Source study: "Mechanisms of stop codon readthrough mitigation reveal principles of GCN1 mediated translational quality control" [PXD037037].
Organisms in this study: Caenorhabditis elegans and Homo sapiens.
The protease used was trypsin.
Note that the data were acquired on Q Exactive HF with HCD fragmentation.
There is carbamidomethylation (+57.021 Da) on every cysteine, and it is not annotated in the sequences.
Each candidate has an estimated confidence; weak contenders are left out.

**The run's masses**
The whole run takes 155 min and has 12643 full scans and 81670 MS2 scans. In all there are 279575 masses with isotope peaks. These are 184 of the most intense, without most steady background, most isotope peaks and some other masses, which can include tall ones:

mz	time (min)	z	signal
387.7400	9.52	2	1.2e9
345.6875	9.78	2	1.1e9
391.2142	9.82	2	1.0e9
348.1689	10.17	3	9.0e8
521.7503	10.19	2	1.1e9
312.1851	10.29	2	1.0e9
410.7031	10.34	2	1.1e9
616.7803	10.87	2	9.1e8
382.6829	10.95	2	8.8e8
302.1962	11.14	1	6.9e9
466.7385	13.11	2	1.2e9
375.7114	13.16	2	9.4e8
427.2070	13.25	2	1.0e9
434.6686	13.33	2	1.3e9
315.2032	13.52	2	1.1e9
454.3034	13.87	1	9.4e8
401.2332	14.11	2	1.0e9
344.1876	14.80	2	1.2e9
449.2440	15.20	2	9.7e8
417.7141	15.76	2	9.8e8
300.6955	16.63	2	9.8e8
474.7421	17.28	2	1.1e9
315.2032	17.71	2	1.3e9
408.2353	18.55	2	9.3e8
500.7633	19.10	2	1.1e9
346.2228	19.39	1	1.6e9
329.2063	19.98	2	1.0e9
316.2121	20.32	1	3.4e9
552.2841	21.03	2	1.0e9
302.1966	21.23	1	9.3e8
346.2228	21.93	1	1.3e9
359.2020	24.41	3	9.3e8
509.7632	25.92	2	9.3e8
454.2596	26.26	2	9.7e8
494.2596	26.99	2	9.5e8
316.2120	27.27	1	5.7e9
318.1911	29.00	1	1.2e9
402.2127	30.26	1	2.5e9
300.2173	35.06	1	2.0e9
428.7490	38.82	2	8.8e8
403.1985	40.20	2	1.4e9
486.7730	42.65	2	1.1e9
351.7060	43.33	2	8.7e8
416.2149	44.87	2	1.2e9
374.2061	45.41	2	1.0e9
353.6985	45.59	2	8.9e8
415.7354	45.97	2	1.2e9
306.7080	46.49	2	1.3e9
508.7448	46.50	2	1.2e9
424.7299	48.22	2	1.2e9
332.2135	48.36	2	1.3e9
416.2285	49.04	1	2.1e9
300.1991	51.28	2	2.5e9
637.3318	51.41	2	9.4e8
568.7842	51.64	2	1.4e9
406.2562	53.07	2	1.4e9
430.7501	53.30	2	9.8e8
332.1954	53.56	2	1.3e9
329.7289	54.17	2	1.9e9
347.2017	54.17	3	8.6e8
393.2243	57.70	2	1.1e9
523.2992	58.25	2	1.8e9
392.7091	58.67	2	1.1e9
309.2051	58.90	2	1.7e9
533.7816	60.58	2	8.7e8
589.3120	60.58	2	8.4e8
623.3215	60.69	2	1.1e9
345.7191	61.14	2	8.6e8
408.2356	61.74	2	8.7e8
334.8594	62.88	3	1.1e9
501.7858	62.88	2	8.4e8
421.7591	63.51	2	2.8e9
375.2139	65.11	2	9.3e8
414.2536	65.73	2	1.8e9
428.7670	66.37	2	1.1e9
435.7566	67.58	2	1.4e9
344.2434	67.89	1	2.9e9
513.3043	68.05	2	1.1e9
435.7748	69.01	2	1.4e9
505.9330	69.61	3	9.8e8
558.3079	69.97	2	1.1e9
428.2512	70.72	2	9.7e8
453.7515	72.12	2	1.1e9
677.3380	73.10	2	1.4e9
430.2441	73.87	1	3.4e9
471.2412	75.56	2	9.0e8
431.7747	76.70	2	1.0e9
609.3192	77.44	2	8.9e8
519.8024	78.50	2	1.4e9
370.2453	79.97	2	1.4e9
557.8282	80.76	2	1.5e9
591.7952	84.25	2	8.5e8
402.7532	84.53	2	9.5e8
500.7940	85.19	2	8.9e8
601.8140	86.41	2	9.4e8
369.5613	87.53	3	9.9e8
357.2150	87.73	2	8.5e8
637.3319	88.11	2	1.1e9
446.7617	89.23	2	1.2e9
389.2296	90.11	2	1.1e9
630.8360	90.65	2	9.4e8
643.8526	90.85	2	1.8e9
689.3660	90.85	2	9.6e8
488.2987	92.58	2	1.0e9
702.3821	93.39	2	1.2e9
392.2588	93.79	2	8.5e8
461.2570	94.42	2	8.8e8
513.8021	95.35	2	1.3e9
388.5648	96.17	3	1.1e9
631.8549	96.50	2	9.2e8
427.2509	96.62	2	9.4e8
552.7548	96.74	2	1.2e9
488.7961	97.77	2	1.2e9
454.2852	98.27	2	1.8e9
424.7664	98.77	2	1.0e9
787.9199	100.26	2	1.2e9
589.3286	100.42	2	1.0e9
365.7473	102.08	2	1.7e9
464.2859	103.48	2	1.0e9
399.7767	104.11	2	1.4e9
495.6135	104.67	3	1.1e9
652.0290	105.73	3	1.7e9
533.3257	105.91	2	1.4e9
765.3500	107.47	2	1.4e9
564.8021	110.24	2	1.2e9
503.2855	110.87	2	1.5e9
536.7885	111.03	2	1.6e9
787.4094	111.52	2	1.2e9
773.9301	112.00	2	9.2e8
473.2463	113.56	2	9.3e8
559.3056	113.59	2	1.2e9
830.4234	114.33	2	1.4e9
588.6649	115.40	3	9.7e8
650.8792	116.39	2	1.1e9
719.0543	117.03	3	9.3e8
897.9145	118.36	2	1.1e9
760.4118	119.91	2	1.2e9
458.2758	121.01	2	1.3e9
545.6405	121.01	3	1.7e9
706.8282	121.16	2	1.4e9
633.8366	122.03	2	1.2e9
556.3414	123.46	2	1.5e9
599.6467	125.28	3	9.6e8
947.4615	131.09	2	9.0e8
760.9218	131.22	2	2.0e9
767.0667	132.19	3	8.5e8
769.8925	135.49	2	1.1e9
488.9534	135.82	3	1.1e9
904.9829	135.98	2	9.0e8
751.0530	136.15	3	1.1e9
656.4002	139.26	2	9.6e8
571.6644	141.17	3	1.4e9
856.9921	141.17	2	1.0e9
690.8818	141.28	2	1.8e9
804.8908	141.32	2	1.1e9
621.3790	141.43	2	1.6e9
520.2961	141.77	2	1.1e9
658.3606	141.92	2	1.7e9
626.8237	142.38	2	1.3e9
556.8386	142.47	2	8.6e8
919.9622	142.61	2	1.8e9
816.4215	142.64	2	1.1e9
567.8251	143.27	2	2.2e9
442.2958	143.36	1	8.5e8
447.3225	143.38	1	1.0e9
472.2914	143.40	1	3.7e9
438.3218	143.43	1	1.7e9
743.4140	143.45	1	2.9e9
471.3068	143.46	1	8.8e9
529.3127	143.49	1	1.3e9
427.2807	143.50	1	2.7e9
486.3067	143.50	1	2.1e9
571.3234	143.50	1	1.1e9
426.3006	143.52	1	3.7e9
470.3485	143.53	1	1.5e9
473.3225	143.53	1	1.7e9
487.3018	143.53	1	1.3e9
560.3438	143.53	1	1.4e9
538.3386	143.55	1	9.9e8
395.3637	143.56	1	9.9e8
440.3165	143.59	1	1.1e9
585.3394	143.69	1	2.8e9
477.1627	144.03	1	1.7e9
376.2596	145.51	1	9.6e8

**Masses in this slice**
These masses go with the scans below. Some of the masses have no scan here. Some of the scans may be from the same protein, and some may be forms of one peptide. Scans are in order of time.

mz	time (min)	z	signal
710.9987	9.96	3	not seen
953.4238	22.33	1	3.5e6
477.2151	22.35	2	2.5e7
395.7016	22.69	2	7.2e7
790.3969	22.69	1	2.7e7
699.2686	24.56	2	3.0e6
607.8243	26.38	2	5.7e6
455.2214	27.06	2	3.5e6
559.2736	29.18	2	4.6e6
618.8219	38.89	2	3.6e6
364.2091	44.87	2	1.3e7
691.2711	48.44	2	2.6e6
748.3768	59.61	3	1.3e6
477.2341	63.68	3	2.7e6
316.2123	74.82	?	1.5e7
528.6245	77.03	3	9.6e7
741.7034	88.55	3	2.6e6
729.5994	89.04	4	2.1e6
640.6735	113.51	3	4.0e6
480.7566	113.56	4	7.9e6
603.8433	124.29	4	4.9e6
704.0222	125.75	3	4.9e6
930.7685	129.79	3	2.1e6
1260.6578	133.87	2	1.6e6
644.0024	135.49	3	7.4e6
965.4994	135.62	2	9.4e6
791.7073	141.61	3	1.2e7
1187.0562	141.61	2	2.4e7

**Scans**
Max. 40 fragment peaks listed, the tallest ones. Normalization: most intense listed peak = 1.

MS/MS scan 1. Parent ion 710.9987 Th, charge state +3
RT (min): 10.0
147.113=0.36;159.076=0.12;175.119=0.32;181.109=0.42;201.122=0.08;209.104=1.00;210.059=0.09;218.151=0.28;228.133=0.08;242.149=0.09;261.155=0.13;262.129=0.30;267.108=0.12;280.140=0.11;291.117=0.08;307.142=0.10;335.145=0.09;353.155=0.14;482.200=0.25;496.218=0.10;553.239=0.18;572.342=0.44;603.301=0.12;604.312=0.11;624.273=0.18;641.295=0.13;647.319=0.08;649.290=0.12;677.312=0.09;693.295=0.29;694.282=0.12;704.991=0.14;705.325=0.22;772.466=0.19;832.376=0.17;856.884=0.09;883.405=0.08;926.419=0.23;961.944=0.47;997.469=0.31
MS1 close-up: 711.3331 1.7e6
Candidates, best first:
1. HAASTGQSASETRENANSNAK (0.90)
Protein: Mitochondrial import inner membrane translocase subunit tim-16 (F45G2.8, O62250)
Explained peaks:
147.113=0.36 y1;159.076=0.12 AS internal;175.119=0.32 unknown;181.109=0.42 a2;201.122=0.08 y2-NH3;209.104=1.00 b2;210.059=0.09 unknown;218.151=0.28 y2;228.133=0.08 unknown;242.149=0.09 unknown;261.155=0.13 unknown;262.129=0.30 b3-H2O;267.108=0.12 unknown;280.140=0.11 b3;291.117=0.08 unknown;307.142=0.10 unknown;335.145=0.09 unknown;353.155=0.14 unknown;482.200=0.25 unknown;496.218=0.10 unknown;553.239=0.18 unknown;572.342=0.44 unknown;603.301=0.12 unknown;604.312=0.11 y6;624.273=0.18 unknown;641.295=0.13 unknown;647.319=0.08 unknown;649.290=0.12 unknown;677.312=0.09 unknown;693.295=0.29 unknown;694.282=0.12 unknown;704.991=0.14 precursor-H2O+++;705.325=0.22 precursor-NH3+++;772.466=0.19 unknown;832.376=0.17 y16++;856.884=0.09 b17++;883.405=0.08 unknown;926.419=0.23 y18++;961.944=0.47 y19++;997.469=0.31 y20++

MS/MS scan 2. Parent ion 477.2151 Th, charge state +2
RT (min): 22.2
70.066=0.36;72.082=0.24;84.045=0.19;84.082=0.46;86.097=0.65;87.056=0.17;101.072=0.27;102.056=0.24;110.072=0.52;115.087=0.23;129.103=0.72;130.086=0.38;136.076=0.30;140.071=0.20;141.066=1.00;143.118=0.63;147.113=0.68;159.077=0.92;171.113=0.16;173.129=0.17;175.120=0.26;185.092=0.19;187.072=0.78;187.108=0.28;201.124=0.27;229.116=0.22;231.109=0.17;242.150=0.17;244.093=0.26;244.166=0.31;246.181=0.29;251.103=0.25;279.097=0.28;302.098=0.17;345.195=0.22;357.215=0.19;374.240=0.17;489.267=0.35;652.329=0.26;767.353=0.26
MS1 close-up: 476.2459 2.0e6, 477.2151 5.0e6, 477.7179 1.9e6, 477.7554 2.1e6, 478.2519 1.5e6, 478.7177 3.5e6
Candidates, best first:
1. ADDYDQVK (0.99)
Protein: V-type proton ATPase subunit (vha-16, Q95YD5)
Explained peaks:
70.066=0.36 unknown;72.082=0.24 Imm-V;84.045=0.19 Imm-Q-NH3;84.082=0.46 Imm-K-NH3;86.097=0.65 unknown;87.056=0.17 unknown;101.072=0.27 Imm-Q;102.056=0.24 unknown;110.072=0.52 unknown;115.087=0.23 unknown;129.103=0.72 y1-H2O;130.086=0.38 y1-NH3;136.076=0.30 Imm-Y;140.071=0.20 unknown;141.066=1.00 unknown;143.118=0.63 unknown;147.113=0.68 y1;159.077=0.92 a2;171.113=0.16 unknown;173.129=0.17 unknown;175.120=0.26 unknown;185.092=0.19 unknown;187.072=0.78 b2;187.108=0.28 unknown;201.124=0.27 unknown;229.116=0.22 unknown;231.109=0.17 unknown;242.150=0.17 unknown;244.093=0.26 unknown;244.166=0.31 unknown;246.181=0.29 y2;251.103=0.25 unknown;279.097=0.28 unknown;302.098=0.17 b3;345.195=0.22 unknown;357.215=0.19 y3-NH3;374.240=0.17 y3;489.267=0.35 y4;652.329=0.26 y5;767.353=0.26 y6

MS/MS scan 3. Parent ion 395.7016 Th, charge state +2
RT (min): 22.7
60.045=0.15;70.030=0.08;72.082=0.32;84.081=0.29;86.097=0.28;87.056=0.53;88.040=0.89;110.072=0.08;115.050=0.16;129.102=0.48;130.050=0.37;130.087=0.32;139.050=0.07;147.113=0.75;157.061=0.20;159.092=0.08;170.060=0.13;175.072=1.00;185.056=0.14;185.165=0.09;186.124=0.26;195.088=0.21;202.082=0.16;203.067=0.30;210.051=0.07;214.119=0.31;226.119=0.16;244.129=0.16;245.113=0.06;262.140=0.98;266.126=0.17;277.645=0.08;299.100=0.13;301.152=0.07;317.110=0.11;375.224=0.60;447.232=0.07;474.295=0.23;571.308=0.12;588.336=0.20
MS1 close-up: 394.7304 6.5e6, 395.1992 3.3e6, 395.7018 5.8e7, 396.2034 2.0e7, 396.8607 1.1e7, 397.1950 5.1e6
Candidates, best first:
1. SNDVIDK (0.98)
Protein: Integrator complex subunit 5 (ints-5, Q9U267)
Explained peaks:
60.045=0.15 a1;70.030=0.08 unknown;72.082=0.32 Imm-V;84.081=0.29 Imm-K-NH3;86.097=0.28 Imm-L/I;87.056=0.53 Imm-N;88.040=0.89 Imm-D;110.072=0.08 unknown;115.050=0.16 unknown;129.102=0.48 y1-H2O;130.050=0.37 unknown;130.087=0.32 y1-NH3;139.050=0.07 unknown;147.113=0.75 y1;157.061=0.20 unknown;159.092=0.08 unknown;170.060=0.13 unknown;175.072=1.00 unknown;185.056=0.14 b2-NH3;185.165=0.09 unknown;186.124=0.26 unknown;195.088=0.21 unknown;202.082=0.16 b2;203.067=0.30 unknown;210.051=0.07 unknown;214.119=0.31 unknown;226.119=0.16 unknown;244.129=0.16 y2-H2O;245.113=0.06 y2-NH3;262.140=0.98 y2;266.126=0.17 unknown;277.645=0.08 unknown;299.100=0.13 b3-H2O;301.152=0.07 unknown;317.110=0.11 b3;375.224=0.60 y3;447.232=0.07 unknown;474.295=0.23 y4;571.308=0.12 y5-H2O;588.336=0.20 unknown

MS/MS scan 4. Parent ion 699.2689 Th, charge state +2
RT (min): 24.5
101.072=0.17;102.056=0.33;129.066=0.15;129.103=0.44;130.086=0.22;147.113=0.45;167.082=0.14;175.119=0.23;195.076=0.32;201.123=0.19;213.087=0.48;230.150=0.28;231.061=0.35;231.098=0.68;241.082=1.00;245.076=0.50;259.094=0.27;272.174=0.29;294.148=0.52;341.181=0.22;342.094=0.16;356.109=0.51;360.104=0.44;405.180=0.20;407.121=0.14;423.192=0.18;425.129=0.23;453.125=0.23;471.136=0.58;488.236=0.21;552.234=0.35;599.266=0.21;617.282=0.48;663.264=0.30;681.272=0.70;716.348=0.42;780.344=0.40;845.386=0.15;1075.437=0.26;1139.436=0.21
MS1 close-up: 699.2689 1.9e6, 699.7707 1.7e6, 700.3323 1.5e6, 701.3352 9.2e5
Candidates, best first:
1. EEDDEVEEEM[+15.9949]K (0.99)
Protein: Uncharacterized protein (CELE_R07E5.7, Q21821)
Explained peaks:
101.072=0.17 unknown;102.056=0.33 a1;129.066=0.15 unknown;129.103=0.44 y1-H2O;130.086=0.22 y1-NH3;147.113=0.45 y1;167.082=0.14 unknown;175.119=0.23 unknown;195.076=0.32 unknown;201.123=0.19 unknown;213.087=0.48 unknown;230.150=0.28 y2-CH4SO;231.061=0.35 DD internal;231.098=0.68 a2;241.082=1.00 b2-H2O;245.076=0.50 ED internal;259.094=0.27 b2;272.174=0.29 unknown;294.148=0.52 y2;341.181=0.22 unknown;342.094=0.16 EDD-H2O internal;356.109=0.51 b3-H2O;360.104=0.44 EDD internal;405.180=0.20 y3-H2O;407.121=0.14 unknown;423.192=0.18 y3;425.129=0.23 unknown;453.125=0.23 unknown;471.136=0.58 b4-H2O;488.236=0.21 y4-CH4SO;552.234=0.35 y4;599.266=0.21 unknown;617.282=0.48 y5-CH4SO;663.264=0.30 y5-H2O;681.272=0.70 y5;716.348=0.42 y6-CH4SO;780.344=0.40 y6;845.386=0.15 y7-CH4SO;1075.437=0.26 y9-CH4SO;1139.436=0.21 y9

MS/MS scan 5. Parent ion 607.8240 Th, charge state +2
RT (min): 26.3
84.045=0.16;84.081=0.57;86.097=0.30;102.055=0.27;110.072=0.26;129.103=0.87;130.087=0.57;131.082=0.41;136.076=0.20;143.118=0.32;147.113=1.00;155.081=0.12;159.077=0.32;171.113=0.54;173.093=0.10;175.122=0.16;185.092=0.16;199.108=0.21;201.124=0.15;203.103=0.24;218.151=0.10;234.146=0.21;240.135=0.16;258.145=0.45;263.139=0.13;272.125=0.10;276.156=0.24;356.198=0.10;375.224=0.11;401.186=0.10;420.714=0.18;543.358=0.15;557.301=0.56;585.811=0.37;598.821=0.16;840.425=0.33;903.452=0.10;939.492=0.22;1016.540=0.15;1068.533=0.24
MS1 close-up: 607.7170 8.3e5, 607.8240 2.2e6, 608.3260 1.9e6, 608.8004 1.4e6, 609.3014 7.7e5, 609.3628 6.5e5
Candidates, best first:
1. TPLNREEVEK (0.99)
Protein: Mitochondrial import inner membrane translocase subunit tim-16 (F45G2.8, O62250)
Explained peaks:
84.045=0.16 Imm-E-H2O;84.081=0.57 Imm-K-NH3;86.097=0.30 Imm-L/I;102.055=0.27 Imm-E;110.072=0.26 unknown;129.103=0.87 y1-H2O;130.087=0.57 y1-NH3;131.082=0.41 unknown;136.076=0.20 unknown;143.118=0.32 unknown;147.113=1.00 y1;155.081=0.12 unknown;159.077=0.32 unknown;171.113=0.54 a2;173.093=0.10 unknown;175.122=0.16 unknown;185.092=0.16 unknown;199.108=0.21 b2;201.124=0.15 unknown;203.103=0.24 unknown;218.151=0.10 unknown;234.146=0.21 unknown;240.135=0.16 unknown;258.145=0.45 y2-H2O;263.139=0.13 unknown;272.125=0.10 unknown;276.156=0.24 y2;356.198=0.10 unknown;375.224=0.11 y3;401.186=0.10 unknown;420.714=0.18 b7++;543.358=0.15 unknown;557.301=0.56 y9++;585.811=0.37 unknown;598.821=0.16 precursor-H2O++;840.425=0.33 b7;903.452=0.10 y7;939.492=0.22 b8;1016.540=0.15 y8;1068.533=0.24 b9

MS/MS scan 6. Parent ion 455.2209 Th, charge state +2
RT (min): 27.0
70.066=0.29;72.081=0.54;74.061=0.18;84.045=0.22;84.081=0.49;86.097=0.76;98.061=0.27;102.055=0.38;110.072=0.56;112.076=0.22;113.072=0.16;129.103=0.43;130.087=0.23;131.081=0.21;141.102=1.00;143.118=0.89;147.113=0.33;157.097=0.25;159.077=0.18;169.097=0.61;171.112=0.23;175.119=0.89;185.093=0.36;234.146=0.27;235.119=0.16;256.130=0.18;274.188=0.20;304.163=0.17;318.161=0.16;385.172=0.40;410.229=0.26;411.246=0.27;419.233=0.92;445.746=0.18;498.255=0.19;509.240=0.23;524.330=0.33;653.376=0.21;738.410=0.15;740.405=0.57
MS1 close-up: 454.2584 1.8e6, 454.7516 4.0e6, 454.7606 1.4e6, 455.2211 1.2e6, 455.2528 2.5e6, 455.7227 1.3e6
Candidates, best first:
1. ASELSGMSK (0.99)
Protein: Vesicle-trafficking protein SEC22b (sec-22, Q94241)
Explained peaks:
70.066=0.29 unknown;72.081=0.54 unknown;74.061=0.18 unknown;84.045=0.22 Imm-E-H2O;84.081=0.49 Imm-K-NH3;86.097=0.76 Imm-L/I;98.061=0.27 unknown;102.055=0.38 Imm-E;110.072=0.56 unknown;112.076=0.22 unknown;113.072=0.16 unknown;129.103=0.43 y1-H2O;130.087=0.23 y1-NH3;131.081=0.21 a2;141.102=1.00 unknown;143.118=0.89 unknown;147.113=0.33 y1;157.097=0.25 unknown;159.077=0.18 b2;169.097=0.61 unknown;171.112=0.23 unknown;175.119=0.89 unknown;185.093=0.36 unknown;234.146=0.27 y2;235.119=0.16 unknown;256.130=0.18 unknown;274.188=0.20 unknown;304.163=0.17 unknown;318.161=0.16 unknown;385.172=0.40 unknown;410.229=0.26 unknown;411.246=0.27 unknown;419.233=0.92 unknown;445.746=0.18 unknown;498.255=0.19 unknown;509.240=0.23 y5;524.330=0.33 unknown;653.376=0.21 unknown;738.410=0.15 unknown;740.405=0.57 unknown

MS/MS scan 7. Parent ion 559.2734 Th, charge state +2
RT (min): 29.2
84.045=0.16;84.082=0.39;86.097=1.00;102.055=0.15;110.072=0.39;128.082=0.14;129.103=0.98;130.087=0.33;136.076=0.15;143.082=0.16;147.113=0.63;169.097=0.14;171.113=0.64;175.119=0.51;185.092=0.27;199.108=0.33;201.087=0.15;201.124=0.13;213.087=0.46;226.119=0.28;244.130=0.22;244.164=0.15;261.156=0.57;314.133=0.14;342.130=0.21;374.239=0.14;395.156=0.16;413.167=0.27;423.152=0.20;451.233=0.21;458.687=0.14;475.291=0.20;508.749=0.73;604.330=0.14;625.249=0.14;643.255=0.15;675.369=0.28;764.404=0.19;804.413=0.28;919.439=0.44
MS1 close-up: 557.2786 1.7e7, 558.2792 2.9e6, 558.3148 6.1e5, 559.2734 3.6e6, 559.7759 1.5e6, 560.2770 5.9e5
Candidates, best first:
1. TPDEAETINK (0.99)
Protein: HotDog ACOT-type domain-containing protein (CELE_T07D3.9, O16725)
Explained peaks:
84.045=0.16 Imm-E-H2O;84.082=0.39 Imm-K-NH3;86.097=1.00 Imm-L/I;102.055=0.15 Imm-E;110.072=0.39 unknown;128.082=0.14 unknown;129.103=0.98 y1-H2O;130.087=0.33 y1-NH3;136.076=0.15 unknown;143.082=0.16 unknown;147.113=0.63 y1;169.097=0.14 unknown;171.113=0.64 a2;175.119=0.51 unknown;185.092=0.27 PD-CO internal;199.108=0.33 b2;201.087=0.15 EA internal;201.124=0.13 unknown;213.087=0.46 PD internal;226.119=0.28 unknown;244.130=0.22 y2-NH3;244.164=0.15 unknown;261.156=0.57 y2;314.133=0.14 b3;342.130=0.21 PDE internal;374.239=0.14 y3;395.156=0.16 unknown;413.167=0.27 PDEA internal;423.152=0.20 unknown;451.233=0.21 unknown;458.687=0.14 unknown;475.291=0.20 y4;508.749=0.73 y9++;604.330=0.14 y5;625.249=0.14 b6-H2O;643.255=0.15 b6;675.369=0.28 y6;764.404=0.19 unknown;804.413=0.28 y7;919.439=0.44 y8

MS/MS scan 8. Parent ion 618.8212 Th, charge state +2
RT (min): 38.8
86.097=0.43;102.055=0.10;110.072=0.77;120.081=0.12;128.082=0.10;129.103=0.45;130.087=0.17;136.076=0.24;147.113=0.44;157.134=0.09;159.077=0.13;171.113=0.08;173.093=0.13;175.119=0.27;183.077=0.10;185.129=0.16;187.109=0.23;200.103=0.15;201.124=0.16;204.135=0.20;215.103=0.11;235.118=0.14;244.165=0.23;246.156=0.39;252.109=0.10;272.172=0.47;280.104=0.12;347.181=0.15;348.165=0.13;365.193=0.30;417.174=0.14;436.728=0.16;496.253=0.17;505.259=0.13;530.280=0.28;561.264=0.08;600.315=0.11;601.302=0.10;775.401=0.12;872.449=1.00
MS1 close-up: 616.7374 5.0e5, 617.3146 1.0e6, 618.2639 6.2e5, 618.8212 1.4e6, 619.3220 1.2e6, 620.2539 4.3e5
Candidates, best first:
1. LNHPTLGEEAR (0.99)
Protein: HotDog ACOT-type domain-containing protein (CELE_T07D3.9, O16725)
Explained peaks:
86.097=0.43 Imm-L/I;102.055=0.10 Imm-E;110.072=0.77 Imm-H;120.081=0.12 unknown;128.082=0.10 unknown;129.103=0.45 unknown;130.087=0.17 unknown;136.076=0.24 unknown;147.113=0.44 unknown;157.134=0.09 unknown;159.077=0.13 unknown;171.113=0.08 LG internal;173.093=0.13 unknown;175.119=0.27 y1;183.077=0.10 unknown;185.129=0.16 unknown;187.109=0.23 unknown;200.103=0.15 unknown;201.124=0.16 unknown;204.135=0.20 unknown;215.103=0.11 unknown;235.118=0.14 HP internal;244.165=0.23 unknown;246.156=0.39 y2;252.109=0.10 NH internal;272.172=0.47 unknown;280.104=0.12 unknown;347.181=0.15 b3-H2O;348.165=0.13 b3-NH3;365.193=0.30 b3;417.174=0.14 unknown;436.728=0.16 y8++;496.253=0.17 b9++;505.259=0.13 y9++;530.280=0.28 unknown;561.264=0.08 y5;600.315=0.11 unknown;601.302=0.10 unknown;775.401=0.12 y7;872.449=1.00 y8

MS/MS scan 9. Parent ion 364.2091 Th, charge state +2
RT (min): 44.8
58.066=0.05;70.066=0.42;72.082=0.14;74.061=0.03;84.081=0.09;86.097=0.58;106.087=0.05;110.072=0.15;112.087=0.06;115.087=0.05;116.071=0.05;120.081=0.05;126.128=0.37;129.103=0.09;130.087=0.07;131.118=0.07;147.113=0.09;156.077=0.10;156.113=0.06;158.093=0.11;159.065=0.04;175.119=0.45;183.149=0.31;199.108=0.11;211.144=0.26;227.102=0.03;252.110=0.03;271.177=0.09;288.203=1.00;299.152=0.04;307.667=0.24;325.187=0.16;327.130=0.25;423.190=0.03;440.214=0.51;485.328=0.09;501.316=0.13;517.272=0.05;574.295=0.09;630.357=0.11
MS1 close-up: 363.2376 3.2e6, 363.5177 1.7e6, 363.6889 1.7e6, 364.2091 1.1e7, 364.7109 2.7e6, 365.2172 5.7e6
Candidates, best first: no confident match

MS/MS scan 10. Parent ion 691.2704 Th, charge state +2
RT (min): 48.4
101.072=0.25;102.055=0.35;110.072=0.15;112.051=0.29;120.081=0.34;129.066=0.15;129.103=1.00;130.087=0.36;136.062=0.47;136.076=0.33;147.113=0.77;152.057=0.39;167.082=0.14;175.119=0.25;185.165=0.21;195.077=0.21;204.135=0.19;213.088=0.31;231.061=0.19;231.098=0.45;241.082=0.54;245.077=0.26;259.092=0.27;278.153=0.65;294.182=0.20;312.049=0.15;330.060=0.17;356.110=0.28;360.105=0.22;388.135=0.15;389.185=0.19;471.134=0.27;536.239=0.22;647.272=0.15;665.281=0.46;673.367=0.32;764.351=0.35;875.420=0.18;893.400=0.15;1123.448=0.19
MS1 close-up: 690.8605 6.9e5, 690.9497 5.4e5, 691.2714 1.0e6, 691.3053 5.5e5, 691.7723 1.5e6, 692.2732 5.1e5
Against scan 4, the neutral mass is about 16.00 Da lighter. The peaks in common include scan 4's b2 and y1. Shifted by that mass: that scan's y2 to 278.153, y4 to 536.239, y5 to 665.281, y6 to 764.351, y9 to 1123.448.
Candidates, best first:
1. EEDDEVEEEMK (0.99)
Protein: Uncharacterized protein (CELE_R07E5.7, Q21821)
Explained peaks:
101.072=0.25 unknown;102.055=0.35 a1;110.072=0.15 unknown;112.051=0.29 unknown;120.081=0.34 unknown;129.066=0.15 unknown;129.103=1.00 y1-H2O;130.087=0.36 y1-NH3;136.062=0.47 unknown;136.076=0.33 unknown;147.113=0.77 y1;152.057=0.39 unknown;167.082=0.14 unknown;175.119=0.25 unknown;185.165=0.21 unknown;195.077=0.21 unknown;204.135=0.19 unknown;213.088=0.31 unknown;231.061=0.19 DD internal;231.098=0.45 a2;241.082=0.54 b2-H2O;245.077=0.26 ED internal;259.092=0.27 b2;278.153=0.65 y2;294.182=0.20 unknown;312.049=0.15 unknown;330.060=0.17 unknown;356.110=0.28 b3-H2O;360.105=0.22 EDD internal;388.135=0.15 EEE internal;389.185=0.19 y3-H2O;471.134=0.27 b4-H2O;536.239=0.22 y4;647.272=0.15 y5-H2O;665.281=0.46 y5;673.367=0.32 unknown;764.351=0.35 y6;875.420=0.18 unknown;893.400=0.15 y7;1123.448=0.19 y9

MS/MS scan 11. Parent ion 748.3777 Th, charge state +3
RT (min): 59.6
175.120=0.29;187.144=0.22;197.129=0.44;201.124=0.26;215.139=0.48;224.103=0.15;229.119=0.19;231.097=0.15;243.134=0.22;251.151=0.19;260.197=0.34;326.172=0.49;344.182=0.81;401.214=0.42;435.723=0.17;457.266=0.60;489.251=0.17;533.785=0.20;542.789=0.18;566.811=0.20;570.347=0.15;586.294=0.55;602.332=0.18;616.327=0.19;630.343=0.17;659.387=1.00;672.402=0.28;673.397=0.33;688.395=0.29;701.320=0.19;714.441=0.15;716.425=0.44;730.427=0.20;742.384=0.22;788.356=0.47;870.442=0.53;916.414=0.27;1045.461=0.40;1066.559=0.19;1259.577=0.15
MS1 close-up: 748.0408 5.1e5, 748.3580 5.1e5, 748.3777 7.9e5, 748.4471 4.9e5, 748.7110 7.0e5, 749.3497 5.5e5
Candidates, best first:
1. IRQESGAQITLEQSN[+0.9840]GQPER with an M+1 precursor (0.80)
Protein: Heterogeneous nuclear ribonucleoprotein K homolog (hrpk-1, P91277), if the peptide is right
Explained peaks:
175.120=0.29 y1;187.144=0.22 unknown;197.129=0.44 unknown;201.124=0.26 unknown;215.139=0.48 unknown;224.103=0.15 unknown;229.119=0.19 unknown;231.097=0.15 unknown;243.134=0.22 unknown;251.151=0.19 unknown;260.197=0.34 unknown;326.172=0.49 TLE-H2O internal;344.182=0.81 TLE internal;401.214=0.42 y3;435.723=0.17 b8++;457.266=0.60 ITLE internal;489.251=0.17 unknown;533.785=0.20 b10-H2O++;542.789=0.18 b10++;566.811=0.20 unknown;570.347=0.15 unknown;586.294=0.55 y5;602.332=0.18 unknown;616.327=0.19 unknown;630.343=0.17 unknown;659.387=1.00 unknown;672.402=0.28 unknown;673.397=0.33 unknown;688.395=0.29 unknown;701.320=0.19 y6;714.441=0.15 unknown;716.425=0.44 unknown;730.427=0.20 unknown;742.384=0.22 b7;788.356=0.47 y7;870.442=0.53 b8;916.414=0.27 y8;1045.461=0.40 y9;1066.559=0.19 b10-H2O;1259.577=0.15 y11

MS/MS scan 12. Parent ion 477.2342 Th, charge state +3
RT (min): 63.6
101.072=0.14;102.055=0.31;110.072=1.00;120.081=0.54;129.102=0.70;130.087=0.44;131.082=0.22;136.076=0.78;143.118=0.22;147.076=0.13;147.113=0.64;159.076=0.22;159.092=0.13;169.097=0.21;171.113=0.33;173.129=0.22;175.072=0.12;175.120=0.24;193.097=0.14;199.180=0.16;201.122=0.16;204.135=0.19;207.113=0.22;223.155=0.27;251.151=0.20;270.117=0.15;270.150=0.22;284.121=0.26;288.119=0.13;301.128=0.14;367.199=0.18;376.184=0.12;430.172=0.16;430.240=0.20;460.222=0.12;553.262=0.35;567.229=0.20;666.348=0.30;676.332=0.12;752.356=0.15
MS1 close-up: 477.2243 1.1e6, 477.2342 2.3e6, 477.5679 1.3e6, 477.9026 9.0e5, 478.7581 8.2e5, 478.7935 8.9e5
Candidates, best first:
1. HYEHLFNINDK (0.99)
Protein: Mitochondrial import inner membrane translocase subunit tim-16 (F45G2.8, O62250)
Explained peaks:
101.072=0.14 unknown;102.055=0.31 Imm-E;110.072=1.00 Imm-H;120.081=0.54 Imm-F;129.102=0.70 y1-H2O;130.087=0.44 y1-NH3;131.082=0.22 unknown;136.076=0.78 Imm-Y;143.118=0.22 unknown;147.076=0.13 unknown;147.113=0.64 y1;159.076=0.22 unknown;159.092=0.13 unknown;169.097=0.21 unknown;171.113=0.33 unknown;173.129=0.22 unknown;175.072=0.12 unknown;175.120=0.24 unknown;193.097=0.14 unknown;199.180=0.16 unknown;201.122=0.16 unknown;204.135=0.19 unknown;207.113=0.22 unknown;223.155=0.27 unknown;251.151=0.20 unknown;270.117=0.15 unknown;270.150=0.22 unknown;284.121=0.26 b4++;288.119=0.13 unknown;301.128=0.14 b2;367.199=0.18 unknown;376.184=0.12 y3;430.172=0.16 b3;430.240=0.20 unknown;460.222=0.12 unknown;553.262=0.35 unknown;567.229=0.20 b4;666.348=0.30 unknown;676.332=0.12 unknown;752.356=0.15 unknown

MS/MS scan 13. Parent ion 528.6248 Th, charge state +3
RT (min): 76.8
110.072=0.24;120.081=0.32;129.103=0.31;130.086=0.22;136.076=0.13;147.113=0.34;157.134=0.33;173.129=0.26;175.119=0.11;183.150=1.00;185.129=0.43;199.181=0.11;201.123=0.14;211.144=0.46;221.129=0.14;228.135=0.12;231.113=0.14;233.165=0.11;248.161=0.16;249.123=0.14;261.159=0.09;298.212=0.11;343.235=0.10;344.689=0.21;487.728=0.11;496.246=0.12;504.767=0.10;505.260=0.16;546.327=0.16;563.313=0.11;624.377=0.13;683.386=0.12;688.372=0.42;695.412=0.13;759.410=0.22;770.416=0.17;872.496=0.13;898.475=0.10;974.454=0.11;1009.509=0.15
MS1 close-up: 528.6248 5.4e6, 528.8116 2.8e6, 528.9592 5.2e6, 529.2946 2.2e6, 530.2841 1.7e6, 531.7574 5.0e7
Candidates, best first:
1. PLFTVQQSHGGLATK (0.99)
Protein: Translocon-associated protein subunit delta (trap-4, Q9U238)
Explained peaks:
110.072=0.24 Imm-H;120.081=0.32 Imm-F;129.103=0.31 y1-H2O;130.086=0.22 y1-NH3;136.076=0.13 unknown;147.113=0.34 y1;157.134=0.33 LA-CO internal;173.129=0.26 TV-CO internal;175.119=0.11 unknown;183.150=1.00 a2;185.129=0.43 LA internal;199.181=0.11 unknown;201.123=0.14 TV internal;211.144=0.46 b2;221.129=0.14 FT-CO internal;228.135=0.12 VQ internal;231.113=0.14 FT-H2O internal;233.165=0.11 LF-CO internal;248.161=0.16 y2;249.123=0.14 FT internal;261.159=0.09 LF internal;298.212=0.11 unknown;343.235=0.10 unknown;344.689=0.21 unknown;487.728=0.11 unknown;496.246=0.12 unknown;504.767=0.10 y10-H2O++;505.260=0.16 y10-NH3++;546.327=0.16 y6;563.313=0.11 unknown;624.377=0.13 unknown;683.386=0.12 y7;688.372=0.42 unknown;695.412=0.13 unknown;759.410=0.22 unknown;770.416=0.17 y8;872.496=0.13 unknown;898.475=0.10 y9;974.454=0.11 unknown;1009.509=0.15 y10-NH3

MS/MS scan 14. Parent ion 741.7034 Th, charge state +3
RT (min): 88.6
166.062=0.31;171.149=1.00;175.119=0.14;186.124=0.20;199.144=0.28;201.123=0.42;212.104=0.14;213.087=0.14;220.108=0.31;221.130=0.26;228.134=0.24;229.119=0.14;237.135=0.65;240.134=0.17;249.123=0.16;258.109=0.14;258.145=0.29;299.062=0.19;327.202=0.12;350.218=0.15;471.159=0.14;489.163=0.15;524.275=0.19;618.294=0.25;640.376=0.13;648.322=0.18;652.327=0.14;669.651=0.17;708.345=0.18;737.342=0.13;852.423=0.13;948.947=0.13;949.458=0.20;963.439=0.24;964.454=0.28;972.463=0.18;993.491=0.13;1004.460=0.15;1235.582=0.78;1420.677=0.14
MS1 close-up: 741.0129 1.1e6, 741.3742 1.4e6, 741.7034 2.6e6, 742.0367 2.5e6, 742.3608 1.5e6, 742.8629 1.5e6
Candidates, best first:
1. VVQETM[+15.9949]VGKPEDEIQTFEK (0.90)
Protein: Fanconi anemia group I protein (CELE_D2030.3, P90790)
Explained peaks:
166.062=0.31 unknown;171.149=1.00 a2;175.119=0.14 unknown;186.124=0.20 unknown;199.144=0.28 b2;201.123=0.42 unknown;212.104=0.14 unknown;213.087=0.14 unknown;220.108=0.31 unknown;221.130=0.26 unknown;228.134=0.24 unknown;229.119=0.14 unknown;237.135=0.65 unknown;240.134=0.17 unknown;249.123=0.16 unknown;258.109=0.14 unknown;258.145=0.29 y2-H2O;299.062=0.19 unknown;327.202=0.12 b3;350.218=0.15 unknown;471.159=0.14 unknown;489.163=0.15 unknown;524.275=0.19 y4;618.294=0.25 y10++;640.376=0.13 unknown;648.322=0.18 unknown;652.327=0.14 y5;669.651=0.17 unknown;708.345=0.18 unknown;737.342=0.13 unknown;852.423=0.13 unknown;948.947=0.13 y16++;949.458=0.20 unknown;963.439=0.24 unknown;964.454=0.28 unknown;972.463=0.18 unknown;993.491=0.13 unknown;1004.460=0.15 y17-NH3++;1235.582=0.78 y10;1420.677=0.14 y12

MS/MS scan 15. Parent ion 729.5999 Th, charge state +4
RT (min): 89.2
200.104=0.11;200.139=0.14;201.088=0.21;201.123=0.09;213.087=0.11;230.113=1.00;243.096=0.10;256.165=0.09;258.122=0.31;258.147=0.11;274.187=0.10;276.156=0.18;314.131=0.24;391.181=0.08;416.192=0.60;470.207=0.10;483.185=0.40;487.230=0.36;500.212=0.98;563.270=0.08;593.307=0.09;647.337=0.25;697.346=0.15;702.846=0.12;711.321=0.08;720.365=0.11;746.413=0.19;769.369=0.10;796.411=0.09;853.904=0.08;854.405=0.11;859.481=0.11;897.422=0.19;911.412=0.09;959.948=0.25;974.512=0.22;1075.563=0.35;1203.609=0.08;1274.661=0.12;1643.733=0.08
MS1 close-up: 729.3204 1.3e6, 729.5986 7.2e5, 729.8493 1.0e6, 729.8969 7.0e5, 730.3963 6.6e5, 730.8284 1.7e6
Candidates, best first:
1. AEFNAHVQVPDSNTPERVCTVTADEK with an M+1 precursor (0.90)
Protein: Heterogeneous nuclear ribonucleoprotein K homolog (hrpk-1, P91277)
Explained peaks:
200.104=0.11 unknown;200.139=0.14 unknown;201.088=0.21 b2;201.123=0.09 unknown;213.087=0.11 unknown;230.113=1.00 unknown;243.096=0.10 unknown;256.165=0.09 unknown;258.122=0.31 unknown;258.147=0.11 y2-H2O;274.187=0.10 unknown;276.156=0.18 y2;314.131=0.24 unknown;391.181=0.08 y3;416.192=0.60 unknown;470.207=0.10 unknown;483.185=0.40 unknown;487.230=0.36 unknown;500.212=0.98 unknown;563.270=0.08 y5;593.307=0.09 unknown;647.337=0.25 unknown;697.346=0.15 unknown;702.846=0.12 y12++;711.321=0.08 unknown;720.365=0.11 unknown;746.413=0.19 unknown;769.369=0.10 b7;796.411=0.09 unknown;853.904=0.08 y15++;854.405=0.11 y15++ isotope;859.481=0.11 unknown;897.422=0.19 b8;911.412=0.09 y16++;959.948=0.25 y17++;974.512=0.22 unknown;1075.563=0.35 unknown;1203.609=0.08 unknown;1274.661=0.12 unknown;1643.733=0.08 unknown

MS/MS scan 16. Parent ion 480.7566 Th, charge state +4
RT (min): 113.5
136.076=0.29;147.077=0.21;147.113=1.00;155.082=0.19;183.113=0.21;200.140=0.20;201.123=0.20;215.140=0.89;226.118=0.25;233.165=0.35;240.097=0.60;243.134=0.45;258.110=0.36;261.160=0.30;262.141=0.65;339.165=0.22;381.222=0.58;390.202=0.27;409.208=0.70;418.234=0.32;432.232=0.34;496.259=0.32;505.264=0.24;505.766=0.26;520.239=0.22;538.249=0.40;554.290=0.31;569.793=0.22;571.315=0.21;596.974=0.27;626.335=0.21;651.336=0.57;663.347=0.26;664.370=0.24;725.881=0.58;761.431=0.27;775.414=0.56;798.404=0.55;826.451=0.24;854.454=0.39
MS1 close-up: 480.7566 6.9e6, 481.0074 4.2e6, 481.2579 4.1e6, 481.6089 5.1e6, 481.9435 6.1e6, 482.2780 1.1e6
Candidates, best first:
1. IEQVVRPYHFLEFDK (0.99)
Protein: Vesicle-trafficking protein SEC22b (sec-22, Q94241)
Explained peaks:
136.076=0.29 Imm-Y;147.077=0.21 unknown;147.113=1.00 y1;155.082=0.19 unknown;183.113=0.21 unknown;200.140=0.20 unknown;201.123=0.20 unknown;215.140=0.89 a2;226.118=0.25 unknown;233.165=0.35 FL-CO internal;240.097=0.60 EQ-H2O internal;243.134=0.45 b2;258.110=0.36 EQ internal;261.160=0.30 FL internal;262.141=0.65 y2;339.165=0.22 unknown;381.222=0.58 unknown;390.202=0.27 FLE internal;409.208=0.70 y3;418.234=0.32 unknown;432.232=0.34 unknown;496.259=0.32 unknown;505.264=0.24 unknown;505.766=0.26 unknown;520.239=0.22 y4-H2O;538.249=0.40 y4;554.290=0.31 unknown;569.793=0.22 unknown;571.315=0.21 unknown;596.974=0.27 unknown;626.335=0.21 b10-H2O++;651.336=0.57 y5;663.347=0.26 unknown;664.370=0.24 unknown;725.881=0.58 y11++;761.431=0.27 unknown;775.414=0.56 y12++;798.404=0.55 y6;826.451=0.24 unknown;854.454=0.39 unknown

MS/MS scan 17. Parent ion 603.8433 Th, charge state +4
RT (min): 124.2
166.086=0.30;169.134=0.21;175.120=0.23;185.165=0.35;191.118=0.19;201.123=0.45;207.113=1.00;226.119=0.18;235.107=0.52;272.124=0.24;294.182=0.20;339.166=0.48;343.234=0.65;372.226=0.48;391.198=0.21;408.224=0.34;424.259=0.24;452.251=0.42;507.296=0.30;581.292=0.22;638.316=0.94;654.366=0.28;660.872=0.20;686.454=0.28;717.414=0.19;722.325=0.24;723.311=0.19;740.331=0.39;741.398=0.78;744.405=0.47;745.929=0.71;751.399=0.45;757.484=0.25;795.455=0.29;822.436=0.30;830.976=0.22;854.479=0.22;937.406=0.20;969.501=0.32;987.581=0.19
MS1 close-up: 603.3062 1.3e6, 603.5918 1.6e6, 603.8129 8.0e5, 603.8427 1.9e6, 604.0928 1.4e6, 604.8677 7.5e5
Candidates, best first: not identified
Seems to contain ions of: QHGSSSVGVDISFVNFK (3+), giving y2 294.182, y3 408.224, y4 507.296, b8 740.331, y6 741.398, y7 854.479, y8 969.501

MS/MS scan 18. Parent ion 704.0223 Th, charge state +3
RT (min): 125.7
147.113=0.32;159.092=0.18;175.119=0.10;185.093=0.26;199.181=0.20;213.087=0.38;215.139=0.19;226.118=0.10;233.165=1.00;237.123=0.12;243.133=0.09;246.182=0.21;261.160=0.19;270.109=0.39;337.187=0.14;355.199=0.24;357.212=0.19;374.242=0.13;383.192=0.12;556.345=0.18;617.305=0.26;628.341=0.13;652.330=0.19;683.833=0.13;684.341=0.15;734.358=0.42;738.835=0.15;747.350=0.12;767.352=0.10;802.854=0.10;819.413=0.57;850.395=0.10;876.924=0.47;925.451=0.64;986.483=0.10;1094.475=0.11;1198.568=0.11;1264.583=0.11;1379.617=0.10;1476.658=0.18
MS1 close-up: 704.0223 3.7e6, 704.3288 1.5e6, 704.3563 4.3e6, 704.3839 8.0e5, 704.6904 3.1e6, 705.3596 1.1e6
Against scan 2, the neutral mass is about 1156.63 Da heavier. Shared peaks include scan 2's y1, y2, y3, y5 and y6.
Candidates, best first:
1. LFPDGLTGLSRADDYDQVK (0.99)
Protein: V-type proton ATPase subunit (vha-16, Q95YD5)
Explained peaks:
147.113=0.32 y1;159.092=0.18 unknown;175.119=0.10 unknown;185.093=0.26 PD-CO internal;199.181=0.20 unknown;213.087=0.38 PD internal;215.139=0.19 LT internal;226.118=0.10 unknown;233.165=1.00 a2;237.123=0.12 unknown;243.133=0.09 unknown;246.182=0.21 y2;261.160=0.19 b2;270.109=0.39 PDG internal;337.187=0.14 unknown;355.199=0.24 unknown;357.212=0.19 y3-NH3;374.242=0.13 y3;383.192=0.12 PDGL internal;556.345=0.18 unknown;617.305=0.26 y17+++;628.341=0.13 unknown;652.330=0.19 y5;683.833=0.13 y12++;684.341=0.15 unknown;734.358=0.42 y13++;738.835=0.15 unknown;747.350=0.12 unknown;767.352=0.10 y6;802.854=0.10 unknown;819.413=0.57 y15++;850.395=0.10 unknown;876.924=0.47 y16++;925.451=0.64 y17++;986.483=0.10 unknown;1094.475=0.11 unknown;1198.568=0.11 unknown;1264.583=0.11 unknown;1379.617=0.10 unknown;1476.658=0.18 unknown

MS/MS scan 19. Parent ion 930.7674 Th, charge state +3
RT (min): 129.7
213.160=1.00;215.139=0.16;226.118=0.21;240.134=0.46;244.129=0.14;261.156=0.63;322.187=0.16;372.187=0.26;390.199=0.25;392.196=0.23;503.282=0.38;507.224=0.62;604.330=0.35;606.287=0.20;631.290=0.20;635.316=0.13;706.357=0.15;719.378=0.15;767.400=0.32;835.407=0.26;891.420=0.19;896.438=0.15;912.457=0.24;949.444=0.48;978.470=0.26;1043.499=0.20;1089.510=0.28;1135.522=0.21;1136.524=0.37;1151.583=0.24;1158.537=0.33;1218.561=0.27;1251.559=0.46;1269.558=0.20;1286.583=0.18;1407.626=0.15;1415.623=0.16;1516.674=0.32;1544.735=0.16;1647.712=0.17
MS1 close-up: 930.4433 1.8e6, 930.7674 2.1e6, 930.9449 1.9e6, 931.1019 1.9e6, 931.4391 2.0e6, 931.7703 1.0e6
Candidates, best first:
1. AIHAQNAENWTFGVDGTSGDLVDMNK (0.99)
Protein: T-complex protein 1 subunit gamma (cct-3, Q9N4J8)
Explained peaks:
213.160=1.00 LV internal;215.139=0.16 unknown;226.118=0.21 unknown;240.134=0.46 unknown;244.129=0.14 y2-NH3;261.156=0.63 y2;322.187=0.16 b3;372.187=0.26 unknown;390.199=0.25 unknown;392.196=0.23 y3;503.282=0.38 b5-H2O;507.224=0.62 y4;604.330=0.35 unknown;606.287=0.20 y5;631.290=0.20 unknown;635.316=0.13 b6;706.357=0.15 b7;719.378=0.15 y6;767.400=0.32 unknown;835.407=0.26 b8;891.420=0.19 y8;896.438=0.15 unknown;912.457=0.24 unknown;949.444=0.48 b9;978.470=0.26 y9;1043.499=0.20 unknown;1089.510=0.28 unknown;1135.522=0.21 b10;1136.524=0.37 y11;1151.583=0.24 unknown;1158.537=0.33 unknown;1218.561=0.27 b11-H2O;1251.559=0.46 y12;1269.558=0.20 unknown;1286.583=0.18 unknown;1407.626=0.15 y14;1415.623=0.16 unknown;1516.674=0.32 unknown;1544.735=0.16 unknown;1647.712=0.17 unknown

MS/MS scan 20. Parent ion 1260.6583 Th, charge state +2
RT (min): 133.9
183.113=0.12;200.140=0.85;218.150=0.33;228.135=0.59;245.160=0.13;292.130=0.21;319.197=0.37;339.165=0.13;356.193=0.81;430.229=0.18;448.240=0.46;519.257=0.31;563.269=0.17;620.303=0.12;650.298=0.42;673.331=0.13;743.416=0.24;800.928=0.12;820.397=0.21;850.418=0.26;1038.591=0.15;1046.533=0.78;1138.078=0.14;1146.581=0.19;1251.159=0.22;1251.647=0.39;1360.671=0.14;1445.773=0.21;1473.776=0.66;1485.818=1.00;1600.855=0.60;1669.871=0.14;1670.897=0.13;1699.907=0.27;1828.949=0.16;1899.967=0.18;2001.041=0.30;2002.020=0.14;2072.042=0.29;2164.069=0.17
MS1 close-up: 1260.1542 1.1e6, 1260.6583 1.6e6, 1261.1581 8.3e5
Candidates, best first:
1. NIQYTAEVN[+0.9840]GRLIPVSISDETAK with an M+1 precursor (0.90)
Protein: Translocon-associated protein subunit delta (trap-4, Q9U238)
Explained peaks:
183.113=0.12 unknown;200.140=0.85 a2;218.150=0.33 y2;228.135=0.59 b2;245.160=0.13 unknown;292.130=0.21 QY internal;319.197=0.37 y3;339.165=0.13 b3-NH3;356.193=0.81 b3;430.229=0.18 y4-H2O;448.240=0.46 y4;519.257=0.31 b4;563.269=0.17 y5;620.303=0.12 b5;650.298=0.42 y6;673.331=0.13 b6-H2O;743.416=0.24 y14++;800.928=0.12 y15++;820.397=0.21 b7;850.418=0.26 y8;1038.591=0.15 unknown;1046.533=0.78 y10;1138.078=0.14 y21-NH3++;1146.581=0.19 y21++;1251.159=0.22 precursor-H2O++;1251.647=0.39 precursor-NH3++;1360.671=0.14 b12;1445.773=0.21 a13;1473.776=0.66 b13;1485.818=1.00 y14;1600.855=0.60 y15;1669.871=0.14 b15;1670.897=0.13 unknown;1699.907=0.27 y16;1828.949=0.16 y17;1899.967=0.18 y18;2001.041=0.30 y19;2002.020=0.14 unknown;2072.042=0.29 b19;2164.069=0.17 unknown

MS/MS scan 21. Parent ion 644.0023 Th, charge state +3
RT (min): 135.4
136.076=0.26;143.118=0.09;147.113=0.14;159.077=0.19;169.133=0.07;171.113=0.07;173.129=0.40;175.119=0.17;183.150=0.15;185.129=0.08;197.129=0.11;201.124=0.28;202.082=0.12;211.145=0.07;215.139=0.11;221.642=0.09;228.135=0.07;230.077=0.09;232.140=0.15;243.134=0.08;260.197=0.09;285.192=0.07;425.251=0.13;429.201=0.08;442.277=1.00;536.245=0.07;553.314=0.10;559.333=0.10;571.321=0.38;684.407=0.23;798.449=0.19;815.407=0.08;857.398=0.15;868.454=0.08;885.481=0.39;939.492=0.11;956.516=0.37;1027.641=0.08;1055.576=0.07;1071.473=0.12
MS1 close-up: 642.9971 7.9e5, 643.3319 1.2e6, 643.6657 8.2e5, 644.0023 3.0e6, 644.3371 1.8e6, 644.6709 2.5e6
Candidates, best first:
1. SANDTTLATVASNLEPIGR (0.99)
Protein: Guanine nucleotide-binding protein subunit beta-1 (gpb-1, P17343)
Explained peaks:
136.076=0.26 unknown;143.118=0.09 VA-CO internal;147.113=0.14 unknown;159.077=0.19 b2;169.133=0.07 unknown;171.113=0.07 VA internal;173.129=0.40 TV-CO internal;175.119=0.17 y1;183.150=0.15 PI-CO internal;185.129=0.08 LA internal;197.129=0.11 TL-H2O internal;201.124=0.28 TV internal;202.082=0.12 SN internal;211.145=0.07 PI internal;215.139=0.11 TL internal;221.642=0.09 y4++;228.135=0.07 NL internal;230.077=0.09 ND internal;232.140=0.15 y2;243.134=0.08 LE internal;260.197=0.09 unknown;285.192=0.07 unknown;425.251=0.13 y4-NH3;429.201=0.08 unknown;442.277=1.00 y4;536.245=0.07 unknown;553.314=0.10 y5-H2O;559.333=0.10 unknown;571.321=0.38 y5;684.407=0.23 y6;798.449=0.19 y7;815.407=0.08 unknown;857.398=0.15 b9-H2O;868.454=0.08 y8-NH3;885.481=0.39 y8;939.492=0.11 y9-NH3;956.516=0.37 y9;1027.641=0.08 unknown;1055.576=0.07 y10;1071.473=0.12 unknown

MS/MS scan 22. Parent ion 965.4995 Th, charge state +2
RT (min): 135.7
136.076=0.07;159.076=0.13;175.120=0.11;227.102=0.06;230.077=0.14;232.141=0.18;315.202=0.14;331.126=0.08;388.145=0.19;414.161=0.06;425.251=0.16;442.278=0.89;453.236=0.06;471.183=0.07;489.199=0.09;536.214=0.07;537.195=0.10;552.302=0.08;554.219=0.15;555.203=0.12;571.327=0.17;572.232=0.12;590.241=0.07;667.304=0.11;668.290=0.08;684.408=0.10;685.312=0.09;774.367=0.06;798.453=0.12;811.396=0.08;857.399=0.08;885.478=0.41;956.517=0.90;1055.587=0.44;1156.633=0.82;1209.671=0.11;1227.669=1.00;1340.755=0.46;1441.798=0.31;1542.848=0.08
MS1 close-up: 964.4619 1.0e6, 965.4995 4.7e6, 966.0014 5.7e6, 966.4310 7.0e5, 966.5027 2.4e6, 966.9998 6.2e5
The same neutral mass as scan 21, at another charge and at about the same time. Shared peaks include scan 21's y2, y4, y5, y6, y7, y8, y9 and y10.
Candidates, best first:
1. SANDTTLATVASNLEPIGR (0.99)
Protein: Guanine nucleotide-binding protein subunit beta-1 (gpb-1, P17343)
Explained peaks:
136.076=0.07 unknown;159.076=0.13 b2;175.120=0.11 y1;227.102=0.06 EP internal;230.077=0.14 ND internal;232.141=0.18 y2;315.202=0.14 unknown;331.126=0.08 NDT internal;388.145=0.19 b4;414.161=0.06 unknown;425.251=0.16 y4-NH3;442.278=0.89 y4;453.236=0.06 unknown;471.183=0.07 b5-H2O;489.199=0.09 b5;536.214=0.07 unknown;537.195=0.10 unknown;552.302=0.08 unknown;554.219=0.15 unknown;555.203=0.12 unknown;571.327=0.17 y5;572.232=0.12 b6-H2O;590.241=0.07 b6;667.304=0.11 unknown;668.290=0.08 unknown;684.408=0.10 y6;685.312=0.09 b7-H2O;774.367=0.06 b8;798.453=0.12 y7;811.396=0.08 unknown;857.399=0.08 b9-H2O;885.478=0.41 y8;956.517=0.90 y9;1055.587=0.44 y10;1156.633=0.82 y11;1209.671=0.11 y12-H2O;1227.669=1.00 y12;1340.755=0.46 y13;1441.798=0.31 y14;1542.848=0.08 y15

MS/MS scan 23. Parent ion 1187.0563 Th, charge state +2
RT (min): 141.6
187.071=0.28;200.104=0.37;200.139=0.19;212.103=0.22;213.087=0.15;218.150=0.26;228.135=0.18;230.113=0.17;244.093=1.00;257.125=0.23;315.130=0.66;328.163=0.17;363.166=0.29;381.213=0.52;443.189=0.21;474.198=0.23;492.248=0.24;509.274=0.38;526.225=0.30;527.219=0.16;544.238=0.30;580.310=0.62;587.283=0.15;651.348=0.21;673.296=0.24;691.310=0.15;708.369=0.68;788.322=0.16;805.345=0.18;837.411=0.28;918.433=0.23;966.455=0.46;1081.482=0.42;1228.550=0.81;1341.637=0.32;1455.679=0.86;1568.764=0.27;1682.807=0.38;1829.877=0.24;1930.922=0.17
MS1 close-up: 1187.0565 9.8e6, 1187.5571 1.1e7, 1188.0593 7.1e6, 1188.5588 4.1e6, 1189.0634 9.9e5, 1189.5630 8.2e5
Candidates, best first:
1. DAGAQTFNINIFDEEGAAQYAK (0.99)
Protein: Translocon-associated protein subunit delta (trap-4, Q9U238)
Explained peaks:
187.071=0.28 b2;200.104=0.37 AQ internal;200.139=0.19 y2-H2O;212.103=0.22 QT-H2O internal;213.087=0.15 unknown;218.150=0.26 y2;228.135=0.18 NI internal;230.113=0.17 QT internal;244.093=1.00 b3;257.125=0.23 GAQ internal;315.130=0.66 b4;328.163=0.17 AGAQ internal;363.166=0.29 TFN internal;381.213=0.52 y3;443.189=0.21 b5;474.198=0.23 unknown;492.248=0.24 y4-NH3;509.274=0.38 y4;526.225=0.30 b6-H2O;527.219=0.16 unknown;544.238=0.30 b6;580.310=0.62 y5;587.283=0.15 unknown;651.348=0.21 y6;673.296=0.24 b7-H2O;691.310=0.15 b7;708.369=0.68 y7;788.322=0.16 b8-NH3;805.345=0.18 b8;837.411=0.28 y8;918.433=0.23 b9;966.455=0.46 y9;1081.482=0.42 y10;1228.550=0.81 y11;1341.637=0.32 y12;1455.679=0.86 y13;1568.764=0.27 y14;1682.807=0.38 y15;1829.877=0.24 y16;1930.922=0.17 y17

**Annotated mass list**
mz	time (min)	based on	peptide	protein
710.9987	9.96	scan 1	HAASTGQSASETRENANSNAK	F45G2.8
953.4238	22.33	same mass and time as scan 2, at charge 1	ADDYDQVK	vha-16
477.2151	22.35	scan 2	ADDYDQVK	vha-16
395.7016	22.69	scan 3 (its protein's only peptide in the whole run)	SNDVIDK	ints-5 (rests on one peptide)
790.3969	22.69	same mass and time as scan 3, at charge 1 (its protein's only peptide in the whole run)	SNDVIDK	ints-5 (rests on one peptide)
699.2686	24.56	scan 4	EEDDEVEEEM[+15.9949]K	Uncharacterized protein (Q21821)
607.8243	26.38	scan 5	TPLNREEVEK	F45G2.8
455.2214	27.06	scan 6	ASELSGMSK	sec-22
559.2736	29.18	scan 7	TPDEAETINK	HotDog ACOT-type domain-containing protein (O16725)
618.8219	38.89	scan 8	LNHPTLGEEAR	HotDog ACOT-type domain-containing protein (O16725)
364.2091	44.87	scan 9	no label	-
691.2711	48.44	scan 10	EEDDEVEEEMK	Uncharacterized protein (Q21821)
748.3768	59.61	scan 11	IRQESGAQITLEQSN[+0.9840]GQPER with an M+1 precursor (uncertain)	hrpk-1, if the peptide is right
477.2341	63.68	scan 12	HYEHLFNINDK	F45G2.8
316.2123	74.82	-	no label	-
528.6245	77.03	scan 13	PLFTVQQSHGGLATK	trap-4
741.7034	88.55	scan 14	VVQETM[+15.9949]VGKPEDEIQTFEK	Fanconi anemia group I protein (P90790)
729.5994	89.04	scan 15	AEFNAHVQVPDSNTPERVCTVTADEK with an M+1 precursor	hrpk-1
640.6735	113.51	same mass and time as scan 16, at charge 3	IEQVVRPYHFLEFDK	sec-22
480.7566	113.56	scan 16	IEQVVRPYHFLEFDK	sec-22
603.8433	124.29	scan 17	no label	-
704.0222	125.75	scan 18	LFPDGLTGLSRADDYDQVK	vha-16
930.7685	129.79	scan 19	AIHAQNAENWTFGVDGTSGDLVDMNK	cct-3
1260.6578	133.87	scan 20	NIQYTAEVN[+0.9840]GRLIPVSISDETAK with an M+1 precursor	trap-4
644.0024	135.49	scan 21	SANDTTLATVASNLEPIGR	gpb-1
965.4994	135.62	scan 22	SANDTTLATVASNLEPIGR	gpb-1
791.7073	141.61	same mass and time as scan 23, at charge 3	DAGAQTFNINIFDEEGAAQYAK	trap-4
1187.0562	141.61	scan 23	DAGAQTFNINIFDEEGAAQYAK	trap-4

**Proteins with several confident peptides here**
- Scans 1, 5 and 12: 3 peptides of Mitochondrial import inner membrane translocase subunit tim-16 (F45G2.8, O62250). These scans cover residues 39-59 and 75-95 of its 136 residues.
- Scans 2 and 18: 2 peptides of V-type proton ATPase subunit (vha-16, Q95YD5). These scans cover residues 244-262 of its 348 residues.
- Scans 6 and 16: 2 peptides of Vesicle-trafficking protein SEC22b (sec-22, Q94241). These scans cover residues 103-117 and 169-177 of its 214 residues.
- Scans 7 and 8: 2 peptides of HotDog ACOT-type domain-containing protein (CELE_T07D3.9, O16725). These scans cover residues 223-232 and 383-393 of its 441 residues.
- Scans 13, 20 and 23: 3 peptides of Translocon-associated protein subunit delta (trap-4, Q9U238). These scans cover residues 56-78, 89-110 and 116-130 of its 159 residues.